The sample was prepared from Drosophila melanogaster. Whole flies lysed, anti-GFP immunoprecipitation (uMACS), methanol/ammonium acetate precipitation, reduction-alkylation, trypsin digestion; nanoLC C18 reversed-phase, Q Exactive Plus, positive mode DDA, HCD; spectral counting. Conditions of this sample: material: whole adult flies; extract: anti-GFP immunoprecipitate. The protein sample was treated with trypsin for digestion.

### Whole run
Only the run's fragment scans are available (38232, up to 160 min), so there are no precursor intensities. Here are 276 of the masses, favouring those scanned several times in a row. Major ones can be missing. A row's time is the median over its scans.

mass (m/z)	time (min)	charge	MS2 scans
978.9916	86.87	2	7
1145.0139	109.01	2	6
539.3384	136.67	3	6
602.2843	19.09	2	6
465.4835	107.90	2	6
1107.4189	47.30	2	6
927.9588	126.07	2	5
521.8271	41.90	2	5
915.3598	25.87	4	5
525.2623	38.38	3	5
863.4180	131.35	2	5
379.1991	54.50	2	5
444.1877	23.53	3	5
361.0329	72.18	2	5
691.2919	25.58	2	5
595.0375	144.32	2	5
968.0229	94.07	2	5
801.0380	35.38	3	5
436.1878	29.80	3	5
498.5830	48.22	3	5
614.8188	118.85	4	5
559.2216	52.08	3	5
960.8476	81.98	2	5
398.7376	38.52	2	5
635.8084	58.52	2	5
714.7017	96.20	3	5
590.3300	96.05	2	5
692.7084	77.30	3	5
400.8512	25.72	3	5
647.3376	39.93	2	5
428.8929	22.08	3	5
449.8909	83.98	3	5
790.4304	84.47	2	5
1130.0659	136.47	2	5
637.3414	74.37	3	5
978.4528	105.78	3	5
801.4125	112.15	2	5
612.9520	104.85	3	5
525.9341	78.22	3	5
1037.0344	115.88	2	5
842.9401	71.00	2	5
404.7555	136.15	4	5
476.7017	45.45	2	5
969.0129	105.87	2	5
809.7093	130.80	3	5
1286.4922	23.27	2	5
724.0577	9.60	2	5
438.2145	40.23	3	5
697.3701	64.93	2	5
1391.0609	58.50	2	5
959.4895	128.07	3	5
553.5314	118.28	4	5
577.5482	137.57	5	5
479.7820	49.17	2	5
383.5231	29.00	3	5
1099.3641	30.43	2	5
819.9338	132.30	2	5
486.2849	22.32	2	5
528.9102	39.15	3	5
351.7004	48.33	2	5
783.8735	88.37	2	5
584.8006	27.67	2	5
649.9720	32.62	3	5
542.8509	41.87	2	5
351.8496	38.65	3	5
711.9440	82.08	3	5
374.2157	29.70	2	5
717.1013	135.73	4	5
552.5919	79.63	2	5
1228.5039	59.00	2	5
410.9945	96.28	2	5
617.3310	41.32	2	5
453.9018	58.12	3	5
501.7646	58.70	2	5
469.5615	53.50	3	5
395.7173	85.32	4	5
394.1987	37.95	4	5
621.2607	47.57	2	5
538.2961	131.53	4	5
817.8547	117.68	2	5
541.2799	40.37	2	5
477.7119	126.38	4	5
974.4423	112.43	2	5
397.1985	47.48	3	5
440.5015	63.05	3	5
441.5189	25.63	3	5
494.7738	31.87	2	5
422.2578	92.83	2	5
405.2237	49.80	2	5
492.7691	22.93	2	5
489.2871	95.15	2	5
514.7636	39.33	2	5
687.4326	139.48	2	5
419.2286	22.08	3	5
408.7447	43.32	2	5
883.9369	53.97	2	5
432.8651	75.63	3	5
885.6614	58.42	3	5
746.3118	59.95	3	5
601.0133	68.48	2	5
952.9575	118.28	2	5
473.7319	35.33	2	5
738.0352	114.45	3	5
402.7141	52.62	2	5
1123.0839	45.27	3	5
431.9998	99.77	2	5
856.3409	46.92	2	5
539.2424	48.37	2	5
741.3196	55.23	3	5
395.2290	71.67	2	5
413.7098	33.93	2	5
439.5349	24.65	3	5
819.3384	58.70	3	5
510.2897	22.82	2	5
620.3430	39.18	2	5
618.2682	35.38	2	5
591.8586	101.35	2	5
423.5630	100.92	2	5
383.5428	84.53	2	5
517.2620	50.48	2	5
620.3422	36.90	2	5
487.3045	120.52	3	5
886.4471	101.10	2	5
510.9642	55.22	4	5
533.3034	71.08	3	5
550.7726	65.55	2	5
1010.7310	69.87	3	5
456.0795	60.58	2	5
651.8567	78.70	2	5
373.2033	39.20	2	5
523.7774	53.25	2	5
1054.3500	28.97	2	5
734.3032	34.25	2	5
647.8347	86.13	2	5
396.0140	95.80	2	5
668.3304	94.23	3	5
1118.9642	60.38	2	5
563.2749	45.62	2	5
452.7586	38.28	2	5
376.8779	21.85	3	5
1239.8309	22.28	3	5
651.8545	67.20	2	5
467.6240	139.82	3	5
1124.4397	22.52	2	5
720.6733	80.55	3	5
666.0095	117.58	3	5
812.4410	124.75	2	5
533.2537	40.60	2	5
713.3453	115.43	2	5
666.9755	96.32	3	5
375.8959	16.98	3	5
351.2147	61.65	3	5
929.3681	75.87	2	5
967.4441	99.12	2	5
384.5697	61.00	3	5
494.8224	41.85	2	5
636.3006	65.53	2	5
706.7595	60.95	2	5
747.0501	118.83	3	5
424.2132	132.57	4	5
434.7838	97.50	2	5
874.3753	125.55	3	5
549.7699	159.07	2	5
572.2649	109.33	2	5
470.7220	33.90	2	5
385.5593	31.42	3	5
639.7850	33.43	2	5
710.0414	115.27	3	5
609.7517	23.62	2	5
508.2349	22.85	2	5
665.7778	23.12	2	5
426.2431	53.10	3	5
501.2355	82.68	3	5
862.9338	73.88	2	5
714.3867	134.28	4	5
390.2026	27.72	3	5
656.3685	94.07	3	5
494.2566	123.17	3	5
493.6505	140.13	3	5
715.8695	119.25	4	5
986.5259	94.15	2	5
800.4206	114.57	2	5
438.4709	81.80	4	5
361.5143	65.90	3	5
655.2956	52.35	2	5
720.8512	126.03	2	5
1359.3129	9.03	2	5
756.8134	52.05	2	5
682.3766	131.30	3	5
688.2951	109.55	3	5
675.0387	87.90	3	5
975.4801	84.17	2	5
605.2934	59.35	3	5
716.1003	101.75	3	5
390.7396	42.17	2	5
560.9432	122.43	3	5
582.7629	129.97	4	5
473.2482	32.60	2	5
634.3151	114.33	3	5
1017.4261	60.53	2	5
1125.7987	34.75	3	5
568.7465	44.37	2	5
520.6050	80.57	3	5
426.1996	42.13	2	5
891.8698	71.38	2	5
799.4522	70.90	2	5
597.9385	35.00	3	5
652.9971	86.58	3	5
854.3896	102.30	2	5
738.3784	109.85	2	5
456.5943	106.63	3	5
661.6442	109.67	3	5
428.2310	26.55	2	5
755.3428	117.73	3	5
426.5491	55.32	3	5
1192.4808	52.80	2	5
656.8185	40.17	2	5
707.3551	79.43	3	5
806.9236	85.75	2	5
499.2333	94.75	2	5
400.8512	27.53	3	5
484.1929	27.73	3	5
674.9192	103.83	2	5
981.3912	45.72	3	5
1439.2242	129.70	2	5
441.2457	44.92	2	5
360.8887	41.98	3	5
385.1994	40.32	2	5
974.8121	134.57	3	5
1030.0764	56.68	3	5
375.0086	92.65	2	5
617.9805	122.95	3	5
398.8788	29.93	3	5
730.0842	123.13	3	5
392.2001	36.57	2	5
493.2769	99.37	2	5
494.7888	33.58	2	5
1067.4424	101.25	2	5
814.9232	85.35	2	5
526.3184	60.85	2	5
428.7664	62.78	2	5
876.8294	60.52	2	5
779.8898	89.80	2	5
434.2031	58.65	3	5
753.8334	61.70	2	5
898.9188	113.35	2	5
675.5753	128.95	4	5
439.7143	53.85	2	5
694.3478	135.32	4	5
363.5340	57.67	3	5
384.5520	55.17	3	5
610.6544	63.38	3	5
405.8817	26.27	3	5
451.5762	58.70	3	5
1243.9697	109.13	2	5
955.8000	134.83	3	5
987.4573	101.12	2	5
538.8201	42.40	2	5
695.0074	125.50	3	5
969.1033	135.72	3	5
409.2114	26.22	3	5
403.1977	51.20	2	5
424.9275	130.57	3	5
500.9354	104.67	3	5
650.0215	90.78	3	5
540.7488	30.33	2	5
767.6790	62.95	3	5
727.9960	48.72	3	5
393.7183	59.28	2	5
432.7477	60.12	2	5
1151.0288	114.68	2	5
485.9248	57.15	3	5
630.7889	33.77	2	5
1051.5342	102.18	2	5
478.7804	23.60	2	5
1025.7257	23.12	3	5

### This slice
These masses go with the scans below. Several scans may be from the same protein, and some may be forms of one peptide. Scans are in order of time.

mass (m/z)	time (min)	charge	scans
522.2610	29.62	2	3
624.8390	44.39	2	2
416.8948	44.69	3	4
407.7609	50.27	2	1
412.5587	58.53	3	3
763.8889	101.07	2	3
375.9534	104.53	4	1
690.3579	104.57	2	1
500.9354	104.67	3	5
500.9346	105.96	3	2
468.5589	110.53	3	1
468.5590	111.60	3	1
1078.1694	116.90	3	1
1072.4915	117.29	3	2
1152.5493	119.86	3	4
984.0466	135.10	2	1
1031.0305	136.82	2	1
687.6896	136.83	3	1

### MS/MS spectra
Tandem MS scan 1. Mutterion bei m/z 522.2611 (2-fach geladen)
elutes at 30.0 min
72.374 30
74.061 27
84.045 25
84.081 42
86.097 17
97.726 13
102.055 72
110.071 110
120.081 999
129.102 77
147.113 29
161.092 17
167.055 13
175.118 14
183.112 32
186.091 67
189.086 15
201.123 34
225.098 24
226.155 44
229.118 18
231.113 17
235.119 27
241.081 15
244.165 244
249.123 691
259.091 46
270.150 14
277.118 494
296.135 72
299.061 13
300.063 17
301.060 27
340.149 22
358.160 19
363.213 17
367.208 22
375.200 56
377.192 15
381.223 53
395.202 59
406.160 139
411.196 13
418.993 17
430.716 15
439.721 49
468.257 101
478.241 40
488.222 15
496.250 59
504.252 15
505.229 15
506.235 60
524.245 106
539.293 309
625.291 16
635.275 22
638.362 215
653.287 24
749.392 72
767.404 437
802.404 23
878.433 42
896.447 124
Peptide matches:
- FEEVASHPK: 0.99
Identified fragments: 84.045 imm(E-H2O); 84.081 imm(K-NH3); 102.055 imm(E); 110.071 imm(H); 120.081 imm(F); 129.102 y1-H2O; 147.113 y1; 201.123 internal-EV-CO; 225.098 internal-SH; 226.155 y2-H2O; 229.118 internal-EV; 235.119 internal-HP; 241.081 internal-EE-H2O; 244.165 y2; 249.123 a2; 259.091 internal-EE; 270.150 y5++; 277.118 b2; 296.135 internal-ASH; 340.149 internal-EEV-H2O; 358.160 internal-EEV; 363.213 y3-H2O; 375.200 y7-H2O++; 381.223 y3; 395.202 internal-VASH; 406.160 b3; 439.721 y8-H2O++; 468.257 y4; 505.229 b4; 539.293 y5; 638.362 y6; 749.392 y7-H2O; 767.404 y7; 878.433 y8-H2O; 896.447 y8

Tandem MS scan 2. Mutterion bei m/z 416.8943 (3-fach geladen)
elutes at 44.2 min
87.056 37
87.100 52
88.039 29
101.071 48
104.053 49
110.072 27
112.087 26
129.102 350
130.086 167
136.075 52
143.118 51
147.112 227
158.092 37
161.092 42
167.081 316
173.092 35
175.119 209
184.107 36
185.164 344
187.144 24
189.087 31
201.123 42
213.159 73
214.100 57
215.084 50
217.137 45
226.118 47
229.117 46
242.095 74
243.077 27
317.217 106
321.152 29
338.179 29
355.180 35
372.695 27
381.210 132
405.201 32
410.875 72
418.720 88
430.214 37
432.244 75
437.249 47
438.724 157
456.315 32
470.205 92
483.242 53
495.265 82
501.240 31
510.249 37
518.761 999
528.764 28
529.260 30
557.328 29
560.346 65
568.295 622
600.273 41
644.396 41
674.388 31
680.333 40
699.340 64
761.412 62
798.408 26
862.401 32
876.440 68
Peptide matches:
- IVAERNEVYR: 0.99
Identified fragments: 87.056 imm(N); 112.087 imm(R-NH3); 136.075 imm(Y); 158.092 y1-NH3; 175.119 y1; 185.164 a2; 201.123 internal-EV-CO; 213.159 b2; 229.117 internal-EV; 321.152 y2-NH3; 338.179 y2; 418.720 y6++; 437.249 y3; 483.242 y7++; 510.249 y8-NH3++; 518.761 y8++; 568.295 y9++; 680.333 y5
Likely interfering peptide: QMLDSNKDGLK, 3+, precursor 416.88. Ions: 147.112 y1; 317.217 y3; 432.244 y4; 761.412 y7; 876.440 y8

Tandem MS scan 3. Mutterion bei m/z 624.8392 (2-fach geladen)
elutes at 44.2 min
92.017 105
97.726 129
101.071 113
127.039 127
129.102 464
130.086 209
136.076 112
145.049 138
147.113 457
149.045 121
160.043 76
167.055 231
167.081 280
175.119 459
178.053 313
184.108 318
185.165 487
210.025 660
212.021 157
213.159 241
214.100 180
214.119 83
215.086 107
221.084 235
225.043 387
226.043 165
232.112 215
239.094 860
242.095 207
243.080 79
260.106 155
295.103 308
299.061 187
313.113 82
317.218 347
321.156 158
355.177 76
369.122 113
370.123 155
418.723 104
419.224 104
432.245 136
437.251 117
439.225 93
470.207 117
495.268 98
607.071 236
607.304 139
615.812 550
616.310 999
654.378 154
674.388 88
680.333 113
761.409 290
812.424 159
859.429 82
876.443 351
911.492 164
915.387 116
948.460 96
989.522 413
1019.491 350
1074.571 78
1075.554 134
The same neutral mass as scan 2, in a different charge state and at about the same time. The peaks in common include that scan's b2, y1, y3, y5 and y6++.
Peptide matches:
- IVAERNEVYR: 0.99
Identified fragments: 136.076 imm(Y); 175.119 y1; 185.165 a2; 213.159 b2; 321.156 y2-NH3; 418.723 y6++; 419.224 y6++ iso1; 437.251 y3; 680.333 y5; 812.424 b7; 911.492 b8; 948.460 y7-NH3; 1019.491 y8-NH3; 1074.571 b9

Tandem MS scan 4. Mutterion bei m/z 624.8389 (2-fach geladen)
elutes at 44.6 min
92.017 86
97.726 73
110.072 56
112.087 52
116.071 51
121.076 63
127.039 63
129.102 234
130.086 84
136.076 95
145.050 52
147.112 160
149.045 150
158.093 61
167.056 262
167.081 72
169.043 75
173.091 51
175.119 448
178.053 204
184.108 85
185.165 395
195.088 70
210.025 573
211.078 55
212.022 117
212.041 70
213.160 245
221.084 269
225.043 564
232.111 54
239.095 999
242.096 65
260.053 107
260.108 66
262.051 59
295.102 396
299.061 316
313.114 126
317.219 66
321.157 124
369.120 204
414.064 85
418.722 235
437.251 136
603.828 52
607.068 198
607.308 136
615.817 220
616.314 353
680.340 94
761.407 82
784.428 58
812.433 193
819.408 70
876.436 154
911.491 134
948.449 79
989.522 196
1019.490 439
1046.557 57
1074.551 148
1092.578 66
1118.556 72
The same precursor as scan 3 and at about the same time. The peaks in common include scan 3's b2, b7, b8, b9, y1, y3, y5 and y6++.
Peptide matches:
- IVAERNEVYR: 0.99
Identified fragments: 112.087 imm(R-NH3); 136.076 imm(Y); 158.093 y1-NH3; 175.119 y1; 185.165 a2; 213.160 b2; 321.157 y2-NH3; 418.722 y6++; 437.251 y3; 680.340 y5; 784.428 a7; 812.433 b7; 819.408 y6-NH3; 911.491 b8; 948.449 y7-NH3; 1019.490 y8-NH3; 1046.557 a9; 1074.551 b9; 1118.556 y9-NH3

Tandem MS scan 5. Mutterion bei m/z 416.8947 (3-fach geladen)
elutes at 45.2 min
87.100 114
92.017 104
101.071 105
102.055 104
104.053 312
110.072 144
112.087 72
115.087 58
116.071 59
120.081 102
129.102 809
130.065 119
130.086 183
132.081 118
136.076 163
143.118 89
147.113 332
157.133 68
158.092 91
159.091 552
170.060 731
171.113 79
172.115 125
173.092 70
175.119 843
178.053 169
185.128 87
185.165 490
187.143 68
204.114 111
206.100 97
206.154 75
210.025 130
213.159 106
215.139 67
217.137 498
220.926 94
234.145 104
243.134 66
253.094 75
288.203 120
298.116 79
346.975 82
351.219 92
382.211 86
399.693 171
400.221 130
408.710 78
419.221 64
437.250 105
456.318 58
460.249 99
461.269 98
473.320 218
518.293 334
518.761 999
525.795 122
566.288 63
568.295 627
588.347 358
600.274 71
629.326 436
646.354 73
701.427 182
The same neutral mass as scan 4, in a different charge state. The peaks in common include that scan's b2, y1 and y3.
Peptide matches:
- IVAERNEVYR: 0.99
Identified fragments: 102.055 imm(E); 112.087 imm(R-NH3); 136.076 imm(Y); 158.092 y1-NH3; 175.119 y1; 185.165 a2; 213.159 b2; 437.250 y3; 518.761 y8++; 566.288 y4; 568.295 y9++

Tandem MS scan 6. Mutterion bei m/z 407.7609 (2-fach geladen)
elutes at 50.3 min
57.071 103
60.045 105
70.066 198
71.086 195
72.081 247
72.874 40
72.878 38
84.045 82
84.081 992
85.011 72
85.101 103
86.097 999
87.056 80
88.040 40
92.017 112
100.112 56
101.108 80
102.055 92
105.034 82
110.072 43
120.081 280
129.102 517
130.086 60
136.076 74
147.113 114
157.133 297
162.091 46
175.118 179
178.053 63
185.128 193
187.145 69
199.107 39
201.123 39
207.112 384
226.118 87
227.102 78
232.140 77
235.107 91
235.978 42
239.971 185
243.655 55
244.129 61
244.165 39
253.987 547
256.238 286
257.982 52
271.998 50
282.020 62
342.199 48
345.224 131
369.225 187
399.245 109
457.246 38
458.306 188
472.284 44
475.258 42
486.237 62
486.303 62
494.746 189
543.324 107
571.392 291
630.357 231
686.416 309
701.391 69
Peptide matches:
- KDLLIGR: 0.99
Identified fragments: 84.081 imm(K-NH3); 86.097 imm(L/I); 88.040 imm(D); 101.108 a1; 175.118 y1; 226.118 b2-H2O; 227.102 b2-NH3; 232.140 y2; 244.129 b2; 342.199 internal-DLL; 345.224 y3; 399.245 parent-NH3++; 458.306 y4; 571.392 y5; 686.416 y6

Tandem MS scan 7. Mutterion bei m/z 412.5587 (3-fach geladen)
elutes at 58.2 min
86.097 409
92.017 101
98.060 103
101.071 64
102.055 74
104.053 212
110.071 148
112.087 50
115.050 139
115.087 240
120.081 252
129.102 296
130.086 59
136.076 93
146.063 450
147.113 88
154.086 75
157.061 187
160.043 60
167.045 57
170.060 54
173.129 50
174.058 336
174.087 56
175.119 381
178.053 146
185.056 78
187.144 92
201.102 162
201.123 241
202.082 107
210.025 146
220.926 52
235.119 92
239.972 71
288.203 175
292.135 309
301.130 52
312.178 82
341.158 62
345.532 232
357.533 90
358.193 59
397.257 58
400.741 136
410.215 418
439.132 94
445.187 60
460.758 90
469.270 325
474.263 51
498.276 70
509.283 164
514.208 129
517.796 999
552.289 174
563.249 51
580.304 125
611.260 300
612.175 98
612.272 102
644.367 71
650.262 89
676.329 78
Peptide matches:
- SNPHRENLLR: 0.99
Identified fragments: 86.097 imm(L/I); 102.055 imm(E); 110.071 imm(H); 112.087 imm(R-NH3); 174.087 a2; 175.119 y1; 185.056 b2-NH3; 202.082 b2; 288.203 y2; 345.532 y8+++; 400.741 y6++; 460.758 y7-NH3++; 469.270 y7++; 509.283 y8-NH3++; 517.796 y8++; 644.367 y5

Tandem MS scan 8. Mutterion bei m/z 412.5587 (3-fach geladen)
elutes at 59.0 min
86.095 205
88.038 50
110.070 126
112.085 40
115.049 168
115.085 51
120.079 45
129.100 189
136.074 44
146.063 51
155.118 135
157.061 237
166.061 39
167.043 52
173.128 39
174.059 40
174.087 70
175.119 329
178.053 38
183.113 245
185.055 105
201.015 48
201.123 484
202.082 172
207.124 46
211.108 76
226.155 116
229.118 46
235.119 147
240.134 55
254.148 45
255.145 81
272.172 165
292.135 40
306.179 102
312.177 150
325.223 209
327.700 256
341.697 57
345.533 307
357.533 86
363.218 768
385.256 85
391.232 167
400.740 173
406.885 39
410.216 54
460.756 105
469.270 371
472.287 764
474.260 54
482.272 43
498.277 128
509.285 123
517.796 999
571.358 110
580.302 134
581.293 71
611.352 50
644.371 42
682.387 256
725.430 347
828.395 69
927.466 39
The same precursor as scan 7. Recurring here: that scan's b2, y1, y5, y6++, y7++, y8++ and y8+++.
Peptide matches:
- SNPHRENLLR: 0.99
Identified fragments: 86.095 imm(L/I); 110.070 imm(H); 112.085 imm(R-NH3); 174.087 a2; 175.119 y1; 185.055 b2-NH3; 202.082 b2; 345.533 y8+++; 400.740 y6++; 406.885 parent-NH3+++; 460.756 y7-NH3++; 469.270 y7++; 509.285 y8-NH3++; 517.796 y8++; 644.371 y5

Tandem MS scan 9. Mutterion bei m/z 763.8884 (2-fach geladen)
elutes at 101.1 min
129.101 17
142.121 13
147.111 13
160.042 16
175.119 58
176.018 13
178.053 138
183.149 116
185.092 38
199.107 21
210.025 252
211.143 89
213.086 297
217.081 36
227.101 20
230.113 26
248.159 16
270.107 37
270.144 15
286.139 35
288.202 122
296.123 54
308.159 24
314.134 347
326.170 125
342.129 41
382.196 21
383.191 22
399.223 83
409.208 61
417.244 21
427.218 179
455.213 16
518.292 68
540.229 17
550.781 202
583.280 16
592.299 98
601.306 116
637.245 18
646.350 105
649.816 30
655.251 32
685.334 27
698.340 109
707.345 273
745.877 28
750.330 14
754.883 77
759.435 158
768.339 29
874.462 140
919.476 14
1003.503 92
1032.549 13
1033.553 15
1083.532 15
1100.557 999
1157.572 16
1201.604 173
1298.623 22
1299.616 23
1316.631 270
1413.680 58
Peptide matches:
- LPDTPEDIQTELR: 0.99
Identified fragments: 175.119 y1; 183.149 a2; 185.092 internal-PD-CO; 199.107 internal-TP; 211.143 b2; 213.086 internal-PD; 217.081 internal-DT; 227.101 internal-PE; 230.113 internal-QT; 288.202 y2; 296.123 internal-PDT-H2O; 308.159 b3-H2O; 314.134 internal-PDT; 326.170 b3; 342.129 internal-PED; 399.223 a4; 409.208 b4-H2O; 417.244 y3; 427.218 b4; 455.213 internal-PEDI; 518.292 y4; 540.229 internal-PDTPE; 550.781 y9++; 592.299 y10-H2O++; 601.306 y10++; 646.350 y5; 649.816 y11-H2O++; 655.251 internal-PDTPED; 698.340 y12-H2O++; 707.345 y12++; 750.330 b7-H2O; 754.883 parent-H2O++; 759.435 y6; 768.339 b7; 874.462 y7; 1003.503 y8; 1083.532 y9-NH3; 1100.557 y9; 1201.604 y10; 1298.623 y11-H2O; 1299.616 y11-H2O iso1; 1316.631 y11; 1413.680 y12

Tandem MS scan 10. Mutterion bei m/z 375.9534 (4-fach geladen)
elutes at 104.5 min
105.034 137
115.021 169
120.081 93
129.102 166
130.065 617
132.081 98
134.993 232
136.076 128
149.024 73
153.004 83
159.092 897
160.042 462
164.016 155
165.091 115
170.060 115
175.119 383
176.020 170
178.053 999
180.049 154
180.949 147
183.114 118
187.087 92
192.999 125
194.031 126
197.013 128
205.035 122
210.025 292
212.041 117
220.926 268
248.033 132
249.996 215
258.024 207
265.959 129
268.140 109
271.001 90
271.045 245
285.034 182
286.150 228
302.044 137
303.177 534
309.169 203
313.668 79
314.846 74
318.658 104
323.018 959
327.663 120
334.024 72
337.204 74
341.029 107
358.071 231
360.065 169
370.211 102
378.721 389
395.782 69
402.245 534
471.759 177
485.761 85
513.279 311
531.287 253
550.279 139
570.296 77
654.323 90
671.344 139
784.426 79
Peptide matches:
- KREEQLWEVQR: 0.99
Identified fragments: 159.092 imm(W); 175.119 y1; 286.150 y2-NH3; 303.177 y2; 327.663 b5-NH3++; 402.245 y3; 485.761 b7++; 513.279 y4-H2O; 531.287 y4; 550.279 b8++; 654.323 b5-NH3; 671.344 b5; 784.426 b6

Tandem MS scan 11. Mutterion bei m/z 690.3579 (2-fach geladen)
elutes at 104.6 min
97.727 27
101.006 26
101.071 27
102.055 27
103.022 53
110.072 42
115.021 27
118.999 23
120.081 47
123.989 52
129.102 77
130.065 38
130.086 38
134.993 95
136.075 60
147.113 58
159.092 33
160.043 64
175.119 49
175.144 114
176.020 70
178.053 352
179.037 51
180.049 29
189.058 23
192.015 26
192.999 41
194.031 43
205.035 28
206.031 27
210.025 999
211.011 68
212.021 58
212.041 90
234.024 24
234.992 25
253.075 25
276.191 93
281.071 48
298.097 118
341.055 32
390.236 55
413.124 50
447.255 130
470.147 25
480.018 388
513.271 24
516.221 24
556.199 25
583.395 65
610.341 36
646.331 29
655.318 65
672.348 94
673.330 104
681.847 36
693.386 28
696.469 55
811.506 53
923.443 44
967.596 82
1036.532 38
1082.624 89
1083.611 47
Peptide matches:
- C[Carbamidomethyl]HDGVDIPLVVR: 0.90
Identified fragments: 110.072 imm(H); 175.119 y1; 298.097 b2; 413.124 b3; 470.147 b4; 583.395 y5; 610.341 y11++; 681.847 parent-NH3++; 696.469 y6; 811.506 y7; 967.596 y9; 1082.624 y10

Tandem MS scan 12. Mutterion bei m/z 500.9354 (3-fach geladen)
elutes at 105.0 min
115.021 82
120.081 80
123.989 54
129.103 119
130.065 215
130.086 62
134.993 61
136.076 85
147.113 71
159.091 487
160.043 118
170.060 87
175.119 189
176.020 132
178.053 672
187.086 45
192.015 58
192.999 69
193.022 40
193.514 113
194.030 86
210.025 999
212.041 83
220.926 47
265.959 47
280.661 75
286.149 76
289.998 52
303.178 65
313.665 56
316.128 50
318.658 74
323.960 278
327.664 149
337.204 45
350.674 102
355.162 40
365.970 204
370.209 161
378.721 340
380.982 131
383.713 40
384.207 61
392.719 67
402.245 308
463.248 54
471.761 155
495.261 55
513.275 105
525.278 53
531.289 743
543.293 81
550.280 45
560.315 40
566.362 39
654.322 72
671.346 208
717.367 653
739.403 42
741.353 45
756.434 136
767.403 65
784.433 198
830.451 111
Same neutral mass as scan 10, in a different charge state and at about the same time. The peaks in common include scan 10's b5, b6, b8++, y1, y2, y3 and y4.
Peptide matches:
- KREEQLWEVQR: 0.99
Identified fragments: 159.091 imm(W); 175.119 y1; 286.149 y2-NH3; 303.178 y2; 316.128 internal-WE; 327.664 b5-NH3++; 350.674 y5-NH3++; 383.713 b6-H2O++; 384.207 b6-NH3++; 392.719 b6++; 402.245 y3; 495.261 parent-NH3+++; 513.275 y4-H2O; 525.278 b4-H2O; 531.289 y4; 543.293 b4; 550.280 b8++; 654.322 b5-NH3; 671.346 b5; 717.367 y5; 756.434 a6; 767.403 b6-NH3; 784.433 b6; 830.451 y6

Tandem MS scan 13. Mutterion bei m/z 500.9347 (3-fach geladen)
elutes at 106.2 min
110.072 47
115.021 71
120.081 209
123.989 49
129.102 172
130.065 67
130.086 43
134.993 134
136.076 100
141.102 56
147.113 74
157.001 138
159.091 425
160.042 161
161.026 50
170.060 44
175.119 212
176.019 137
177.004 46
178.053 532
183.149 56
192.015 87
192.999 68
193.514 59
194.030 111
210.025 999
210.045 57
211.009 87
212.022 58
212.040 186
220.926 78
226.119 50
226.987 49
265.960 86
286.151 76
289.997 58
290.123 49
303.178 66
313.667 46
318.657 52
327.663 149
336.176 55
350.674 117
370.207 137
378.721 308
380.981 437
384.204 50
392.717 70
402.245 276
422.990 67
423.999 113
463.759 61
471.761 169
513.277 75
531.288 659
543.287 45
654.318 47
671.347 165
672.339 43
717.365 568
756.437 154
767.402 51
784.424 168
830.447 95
Same precursor as scan 12. Recurring here: scan 12's b6, b6++, y1, y2, y3, y4, y5 and y6.
Peptide matches:
- KREEQLWEVQR: 0.99
Identified fragments: 159.091 imm(W); 175.119 y1; 286.151 y2-NH3; 303.178 y2; 327.663 b5-NH3++; 336.176 b5++; 350.674 y5-NH3++; 384.204 b6-NH3++; 392.717 b6++; 402.245 y3; 513.277 y4-H2O; 531.288 y4; 543.287 b4; 654.318 b5-NH3; 671.347 b5; 717.365 y5; 756.437 a6; 767.402 b6-NH3; 784.424 b6; 830.447 y6

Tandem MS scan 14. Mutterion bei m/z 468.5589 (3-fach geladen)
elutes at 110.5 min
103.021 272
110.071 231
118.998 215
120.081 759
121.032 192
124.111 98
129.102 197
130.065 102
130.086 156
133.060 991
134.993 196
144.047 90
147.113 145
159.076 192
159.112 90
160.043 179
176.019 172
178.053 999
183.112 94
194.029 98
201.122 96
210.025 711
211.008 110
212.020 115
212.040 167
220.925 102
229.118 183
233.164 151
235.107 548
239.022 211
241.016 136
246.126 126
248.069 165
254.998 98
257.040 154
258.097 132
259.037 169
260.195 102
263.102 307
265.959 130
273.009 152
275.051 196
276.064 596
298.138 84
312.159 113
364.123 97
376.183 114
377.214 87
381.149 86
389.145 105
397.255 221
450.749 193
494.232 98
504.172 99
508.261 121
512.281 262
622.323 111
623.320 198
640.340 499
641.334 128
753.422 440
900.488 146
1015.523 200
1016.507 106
Peptide matches:
- DC[Carbamidomethyl]IDFLQDHLK: 0.99
Identified fragments: 110.071 imm(H); 120.081 imm(F); 129.102 y1-H2O; 130.086 y1-NH3; 147.113 y1; 248.069 a2; 260.195 y2; 276.064 b2; 312.159 y5-NH3++; 376.183 internal-IDF; 377.214 y6++; 381.149 internal-QDH; 389.145 b3; 397.255 y3; 450.749 y7++; 494.232 internal-LQDH; 504.172 b4; 508.261 y8++; 512.281 y4; 622.323 y5-H2O; 623.320 y5-NH3; 640.340 y5; 753.422 y6; 900.488 y7; 1015.523 y8

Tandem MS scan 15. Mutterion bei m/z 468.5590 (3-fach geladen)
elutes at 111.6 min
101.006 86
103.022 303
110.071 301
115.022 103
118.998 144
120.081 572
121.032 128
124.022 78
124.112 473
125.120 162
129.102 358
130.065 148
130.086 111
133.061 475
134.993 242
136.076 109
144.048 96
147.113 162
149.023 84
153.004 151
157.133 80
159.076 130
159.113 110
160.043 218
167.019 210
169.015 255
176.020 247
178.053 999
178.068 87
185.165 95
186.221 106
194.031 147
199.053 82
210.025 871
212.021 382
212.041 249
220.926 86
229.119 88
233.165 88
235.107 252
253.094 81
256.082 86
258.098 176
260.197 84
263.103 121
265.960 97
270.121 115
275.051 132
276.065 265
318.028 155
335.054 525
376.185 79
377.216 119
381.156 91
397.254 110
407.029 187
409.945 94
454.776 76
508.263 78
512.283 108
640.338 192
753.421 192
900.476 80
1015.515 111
Same precursor as scan 14. The peaks in common include scan 14's y2, y3, y4, y5, y6, y6++, y8 and y8++.
Peptide matches:
- DC[Carbamidomethyl]IDFLQDHLK: 0.99
Identified fragments: 110.071 imm(H); 120.081 imm(F); 129.102 y1-H2O; 130.086 y1-NH3; 147.113 y1; 260.197 y2; 276.065 b2; 376.185 internal-IDF; 377.216 y6++; 397.254 y3; 508.263 y8++; 512.283 y4; 640.338 y5; 753.421 y6; 1015.515 y8

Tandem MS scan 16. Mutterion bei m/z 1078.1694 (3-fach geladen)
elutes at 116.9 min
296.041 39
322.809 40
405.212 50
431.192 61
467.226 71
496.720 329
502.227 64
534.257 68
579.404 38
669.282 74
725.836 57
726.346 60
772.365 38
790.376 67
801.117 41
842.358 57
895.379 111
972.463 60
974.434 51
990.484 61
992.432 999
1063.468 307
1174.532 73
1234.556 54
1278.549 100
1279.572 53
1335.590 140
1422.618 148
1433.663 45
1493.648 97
Peptide matches:
- QLYEQQSINSQM[Oxidation]ASLASGSQAPPESDYER as its M+2 isotope: 0.85
Identified fragments: 405.212 b3; 467.226 y3; 496.720 y8++; 534.257 b4; 669.282 y5; 772.365 b6-H2O; 790.376 b6; 895.379 y7; 972.463 b8-H2O; 974.434 y8-H2O; 990.484 b8; 992.432 y8; 1063.468 y9; 1174.532 b10-NH3; 1278.549 y11; 1335.590 y12; 1422.618 y13; 1493.648 y14

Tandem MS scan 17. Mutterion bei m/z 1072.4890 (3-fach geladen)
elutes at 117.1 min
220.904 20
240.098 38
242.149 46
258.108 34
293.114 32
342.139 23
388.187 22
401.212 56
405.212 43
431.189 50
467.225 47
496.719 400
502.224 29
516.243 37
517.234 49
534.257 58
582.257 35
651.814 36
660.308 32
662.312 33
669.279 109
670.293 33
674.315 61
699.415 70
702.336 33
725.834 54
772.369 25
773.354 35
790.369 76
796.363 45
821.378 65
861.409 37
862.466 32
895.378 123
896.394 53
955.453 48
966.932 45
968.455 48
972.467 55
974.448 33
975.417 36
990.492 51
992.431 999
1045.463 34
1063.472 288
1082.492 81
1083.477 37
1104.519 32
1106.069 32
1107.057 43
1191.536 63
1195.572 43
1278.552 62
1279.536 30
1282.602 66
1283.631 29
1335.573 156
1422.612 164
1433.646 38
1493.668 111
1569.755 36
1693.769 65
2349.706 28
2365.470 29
Peptide matches:
- QLYEQQSINSQMASLASGSQAPPESDYER as its M+1 isotope: 0.99
Identified fragments: 240.098 internal-EQ-H2O; 242.149 b2; 258.108 internal-EQ; 293.114 internal-YE; 388.187 b3-NH3; 405.212 b3; 467.225 y3; 496.719 y8++; 516.243 b4-H2O; 517.234 b4-NH3; 534.257 b4; 582.257 y4; 662.312 b5; 669.279 y5; 772.369 b6-H2O; 773.354 b6-NH3; 790.369 b6; 895.378 y7; 972.467 b8-H2O; 975.417 y8-NH3; 990.492 b8; 992.431 y8; 1045.463 y9-H2O; 1063.472 y9; 1104.519 b9; 1191.536 y10; 1278.552 y11; 1335.573 y12; 1422.612 y13; 1433.646 b12-NH3; 1493.668 y14; 1693.769 y16

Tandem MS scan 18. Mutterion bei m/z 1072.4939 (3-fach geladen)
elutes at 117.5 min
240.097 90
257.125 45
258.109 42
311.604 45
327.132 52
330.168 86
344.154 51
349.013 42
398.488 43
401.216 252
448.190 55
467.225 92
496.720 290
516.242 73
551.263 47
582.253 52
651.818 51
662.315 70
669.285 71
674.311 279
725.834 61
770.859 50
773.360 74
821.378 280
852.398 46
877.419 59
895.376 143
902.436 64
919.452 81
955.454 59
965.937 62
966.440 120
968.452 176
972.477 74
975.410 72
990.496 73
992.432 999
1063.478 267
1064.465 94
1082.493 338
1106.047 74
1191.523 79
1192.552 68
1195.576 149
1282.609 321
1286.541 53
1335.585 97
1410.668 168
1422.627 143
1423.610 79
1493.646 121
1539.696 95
Peptide matches:
- QLYEQQSINSQMASLASGSQAPPESDYER as its M+1 isotope: 0.90
Identified fragments: 240.097 internal-EQ-H2O; 257.125 internal-QQ; 258.109 internal-EQ; 344.154 internal-QQS; 448.190 y7++; 467.225 y3; 496.720 y8++; 516.242 b4-H2O; 582.253 y4; 662.315 b5; 669.285 y5; 773.360 b6-NH3; 877.419 b7; 895.376 y7; 972.477 b8-H2O; 975.410 y8-NH3; 990.496 b8; 992.432 y8; 1063.478 y9; 1191.523 y10; 1335.585 y12; 1422.627 y13; 1493.646 y14

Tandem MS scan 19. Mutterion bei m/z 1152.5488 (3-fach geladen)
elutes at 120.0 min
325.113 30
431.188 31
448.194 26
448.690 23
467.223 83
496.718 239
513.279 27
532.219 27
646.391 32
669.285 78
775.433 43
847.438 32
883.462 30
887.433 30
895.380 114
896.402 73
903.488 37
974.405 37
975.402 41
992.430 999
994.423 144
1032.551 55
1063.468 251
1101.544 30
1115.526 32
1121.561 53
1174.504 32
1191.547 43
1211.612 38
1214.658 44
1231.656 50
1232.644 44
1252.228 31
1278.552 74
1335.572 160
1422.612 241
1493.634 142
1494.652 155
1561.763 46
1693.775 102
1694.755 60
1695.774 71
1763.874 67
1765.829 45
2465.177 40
Peptide matches:
- LKQLYEQQSINSQMASLASGSQAPPESDYER: 0.99
Identified fragments: 448.194 y7++; 467.223 y3; 496.718 y8++; 646.391 b5; 669.285 y5; 775.433 b6; 895.380 y7; 903.488 b7; 974.405 y8-H2O; 975.402 y8-NH3; 992.430 y8; 1063.468 y9; 1101.544 b9-NH3; 1174.504 y10-NH3; 1191.547 y10; 1214.658 b10-NH3; 1231.656 b10; 1278.552 y11; 1335.572 y12; 1422.612 y13; 1493.634 y14; 1693.775 y16

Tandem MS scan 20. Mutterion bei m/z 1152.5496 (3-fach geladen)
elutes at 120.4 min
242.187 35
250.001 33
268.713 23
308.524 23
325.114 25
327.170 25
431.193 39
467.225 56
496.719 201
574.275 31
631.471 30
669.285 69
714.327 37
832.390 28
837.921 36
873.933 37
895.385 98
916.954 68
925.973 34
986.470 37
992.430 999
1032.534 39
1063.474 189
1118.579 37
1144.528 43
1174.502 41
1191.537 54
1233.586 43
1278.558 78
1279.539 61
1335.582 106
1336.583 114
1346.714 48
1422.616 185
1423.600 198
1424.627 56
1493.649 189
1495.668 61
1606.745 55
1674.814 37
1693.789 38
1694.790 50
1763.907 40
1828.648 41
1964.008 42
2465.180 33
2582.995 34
Same precursor as scan 19 and at about the same time. Recurring here: scan 19's y8++, y9, y10, y11, y12, y13, y14 and y16.
Peptide matches:
- LKQLYEQQSINSQMASLASGSQAPPESDYER: 0.90
Identified fragments: 242.187 b2; 467.225 y3; 496.719 y8++; 669.285 y5; 837.921 b14-NH3++; 895.385 y7; 916.954 b16-NH3++; 992.430 y8; 1063.474 y9; 1118.579 b9; 1174.502 y10-NH3; 1191.537 y10; 1278.558 y11; 1335.582 y12; 1336.583 y12 iso1; 1422.616 y13; 1493.649 y14; 1606.745 y15; 1674.814 b14-NH3; 1693.789 y16; 1694.790 y16 iso1

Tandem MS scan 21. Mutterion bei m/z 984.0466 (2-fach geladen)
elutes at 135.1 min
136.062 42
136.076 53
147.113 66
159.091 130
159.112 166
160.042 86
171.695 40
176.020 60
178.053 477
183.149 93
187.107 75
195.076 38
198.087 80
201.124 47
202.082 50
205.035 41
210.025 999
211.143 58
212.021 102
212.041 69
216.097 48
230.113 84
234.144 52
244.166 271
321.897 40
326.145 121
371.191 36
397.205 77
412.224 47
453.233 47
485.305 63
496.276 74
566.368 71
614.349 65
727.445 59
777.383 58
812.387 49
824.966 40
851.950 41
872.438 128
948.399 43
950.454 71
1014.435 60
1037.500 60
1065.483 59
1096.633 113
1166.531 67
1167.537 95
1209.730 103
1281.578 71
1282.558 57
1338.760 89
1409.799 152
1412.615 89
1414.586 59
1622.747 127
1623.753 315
Peptide matches:
- VTTQQAELQQLLEQLPK: 0.99
Identified fragments: 147.113 y1; 201.124 b2; 244.166 y2; 412.224 b4-H2O; 485.305 y4; 614.349 y5; 727.445 y6; 1096.633 y9; 1209.730 y10; 1338.760 y11; 1409.799 y12

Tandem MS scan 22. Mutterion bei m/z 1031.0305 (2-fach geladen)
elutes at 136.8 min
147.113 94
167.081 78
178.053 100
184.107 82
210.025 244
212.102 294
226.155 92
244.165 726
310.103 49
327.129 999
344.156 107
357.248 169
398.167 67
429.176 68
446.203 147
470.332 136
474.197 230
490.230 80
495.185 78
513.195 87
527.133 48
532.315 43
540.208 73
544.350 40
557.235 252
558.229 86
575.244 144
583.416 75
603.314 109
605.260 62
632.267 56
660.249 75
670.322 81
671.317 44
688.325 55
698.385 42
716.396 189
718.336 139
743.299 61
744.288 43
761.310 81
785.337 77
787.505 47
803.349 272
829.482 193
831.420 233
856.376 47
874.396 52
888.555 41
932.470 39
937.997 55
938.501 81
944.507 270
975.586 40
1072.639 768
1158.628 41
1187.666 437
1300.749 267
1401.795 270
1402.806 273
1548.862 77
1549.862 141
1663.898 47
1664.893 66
Peptide matches:
- DAPNDFTIDPSTGFILLPK: 0.99
Identified fragments: 147.113 y1; 184.107 internal-PN-CO; 212.102 internal-PN; 226.155 y2-H2O; 244.165 y2; 327.129 internal-PND; 357.248 y3; 398.167 b4; 470.332 y4; 474.197 internal-PNDF; 490.230 internal-PSTGF; 495.185 b5-H2O; 513.195 b5; 575.244 internal-PNDFT; 583.416 y5; 603.314 internal-PSTGFI; 688.325 internal-PNDFTI; 743.299 b7-H2O; 744.288 b7-NH3; 761.310 b7; 787.505 y7; 856.376 b8-H2O; 874.396 b8; 888.555 y8; 937.997 y17++; 938.501 y17++ iso1; 975.586 y9; 1072.639 y10; 1187.666 y11; 1300.749 y12; 1401.795 y13; 1402.806 y13 iso1; 1548.862 y14; 1549.862 y14 iso1; 1663.898 y15; 1664.893 y15 iso1

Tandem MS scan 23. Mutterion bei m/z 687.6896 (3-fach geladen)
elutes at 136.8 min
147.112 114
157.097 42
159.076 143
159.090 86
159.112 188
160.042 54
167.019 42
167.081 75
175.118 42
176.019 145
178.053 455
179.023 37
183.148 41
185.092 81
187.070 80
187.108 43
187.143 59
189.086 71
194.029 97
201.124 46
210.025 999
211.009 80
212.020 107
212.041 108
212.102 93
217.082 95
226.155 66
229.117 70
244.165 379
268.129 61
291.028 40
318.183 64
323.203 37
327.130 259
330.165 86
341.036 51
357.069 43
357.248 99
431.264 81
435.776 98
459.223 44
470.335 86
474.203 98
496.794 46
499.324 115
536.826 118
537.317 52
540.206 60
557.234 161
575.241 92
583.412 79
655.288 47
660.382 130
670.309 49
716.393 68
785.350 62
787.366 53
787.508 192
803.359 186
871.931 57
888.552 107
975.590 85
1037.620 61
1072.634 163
Same neutral mass as scan 22, in a different charge state and at about the same time. Recurring here: that scan's y2, y3, y4, y5, y7, y8, y9 and y10.
Peptide matches:
- DAPNDFTIDPSTGFILLPK: 0.99
Identified fragments: 147.112 y1; 159.076 a2; 187.070 b2; 226.155 y2-H2O; 244.165 y2; 318.183 internal-GFI; 327.130 internal-PND; 330.165 internal-TID; 357.248 y3; 431.264 internal-GFIL; 435.776 y8-H2O++; 470.335 y4; 536.826 y10++; 575.241 internal-PNDFT; 583.412 y5; 787.508 y7; 888.552 y8; 975.590 y9; 1072.634 y10

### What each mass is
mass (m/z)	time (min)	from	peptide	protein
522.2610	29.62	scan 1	FEEVASHPK	Rlip
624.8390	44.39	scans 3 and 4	IVAERNEVYR	Rlip
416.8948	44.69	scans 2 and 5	IVAERNEVYR	Rlip
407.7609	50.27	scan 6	KDLLIGR	Rlip
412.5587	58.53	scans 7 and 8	SNPHRENLLR	Rlip
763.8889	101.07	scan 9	LPDTPEDIQTELR	Rlip
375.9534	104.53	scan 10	KREEQLWEVQR	Rlip
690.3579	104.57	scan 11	C[Carbamidomethyl]HDGVDIPLVVR	Rlip
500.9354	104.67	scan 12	KREEQLWEVQR	Rlip
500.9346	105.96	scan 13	KREEQLWEVQR	Rlip
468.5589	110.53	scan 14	DC[Carbamidomethyl]IDFLQDHLK	Rlip
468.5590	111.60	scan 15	DC[Carbamidomethyl]IDFLQDHLK	Rlip
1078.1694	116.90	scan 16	QLYEQQSINSQM[Oxidation]ASLASGSQAPPESDYER as its M+2 isotope	Rlip
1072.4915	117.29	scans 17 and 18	QLYEQQSINSQMASLASGSQAPPESDYER as its M+1 isotope	Rlip
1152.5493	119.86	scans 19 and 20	LKQLYEQQSINSQMASLASGSQAPPESDYER	Rlip
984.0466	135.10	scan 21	VTTQQAELQQLLEQLPK	Rlip
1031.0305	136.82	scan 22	DAPNDFTIDPSTGFILLPK	Rlip
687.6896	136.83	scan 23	DAPNDFTIDPSTGFILLPK	Rlip

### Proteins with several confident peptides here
- Scans 1, 2, 3, 4, 5, 6, 7, 8, 9, 10, 11, 12, 13, 14, 15, 16, 17, 18, 19, 20, 21, 22 and 23: 12 peptides of RalA-binding protein 1 (Rlip, Q9VDG2). These scans cover residues 42-48, 200-222, 284-309, 384-396, 417-427, 496-524 and 543-583 of its 625 residues.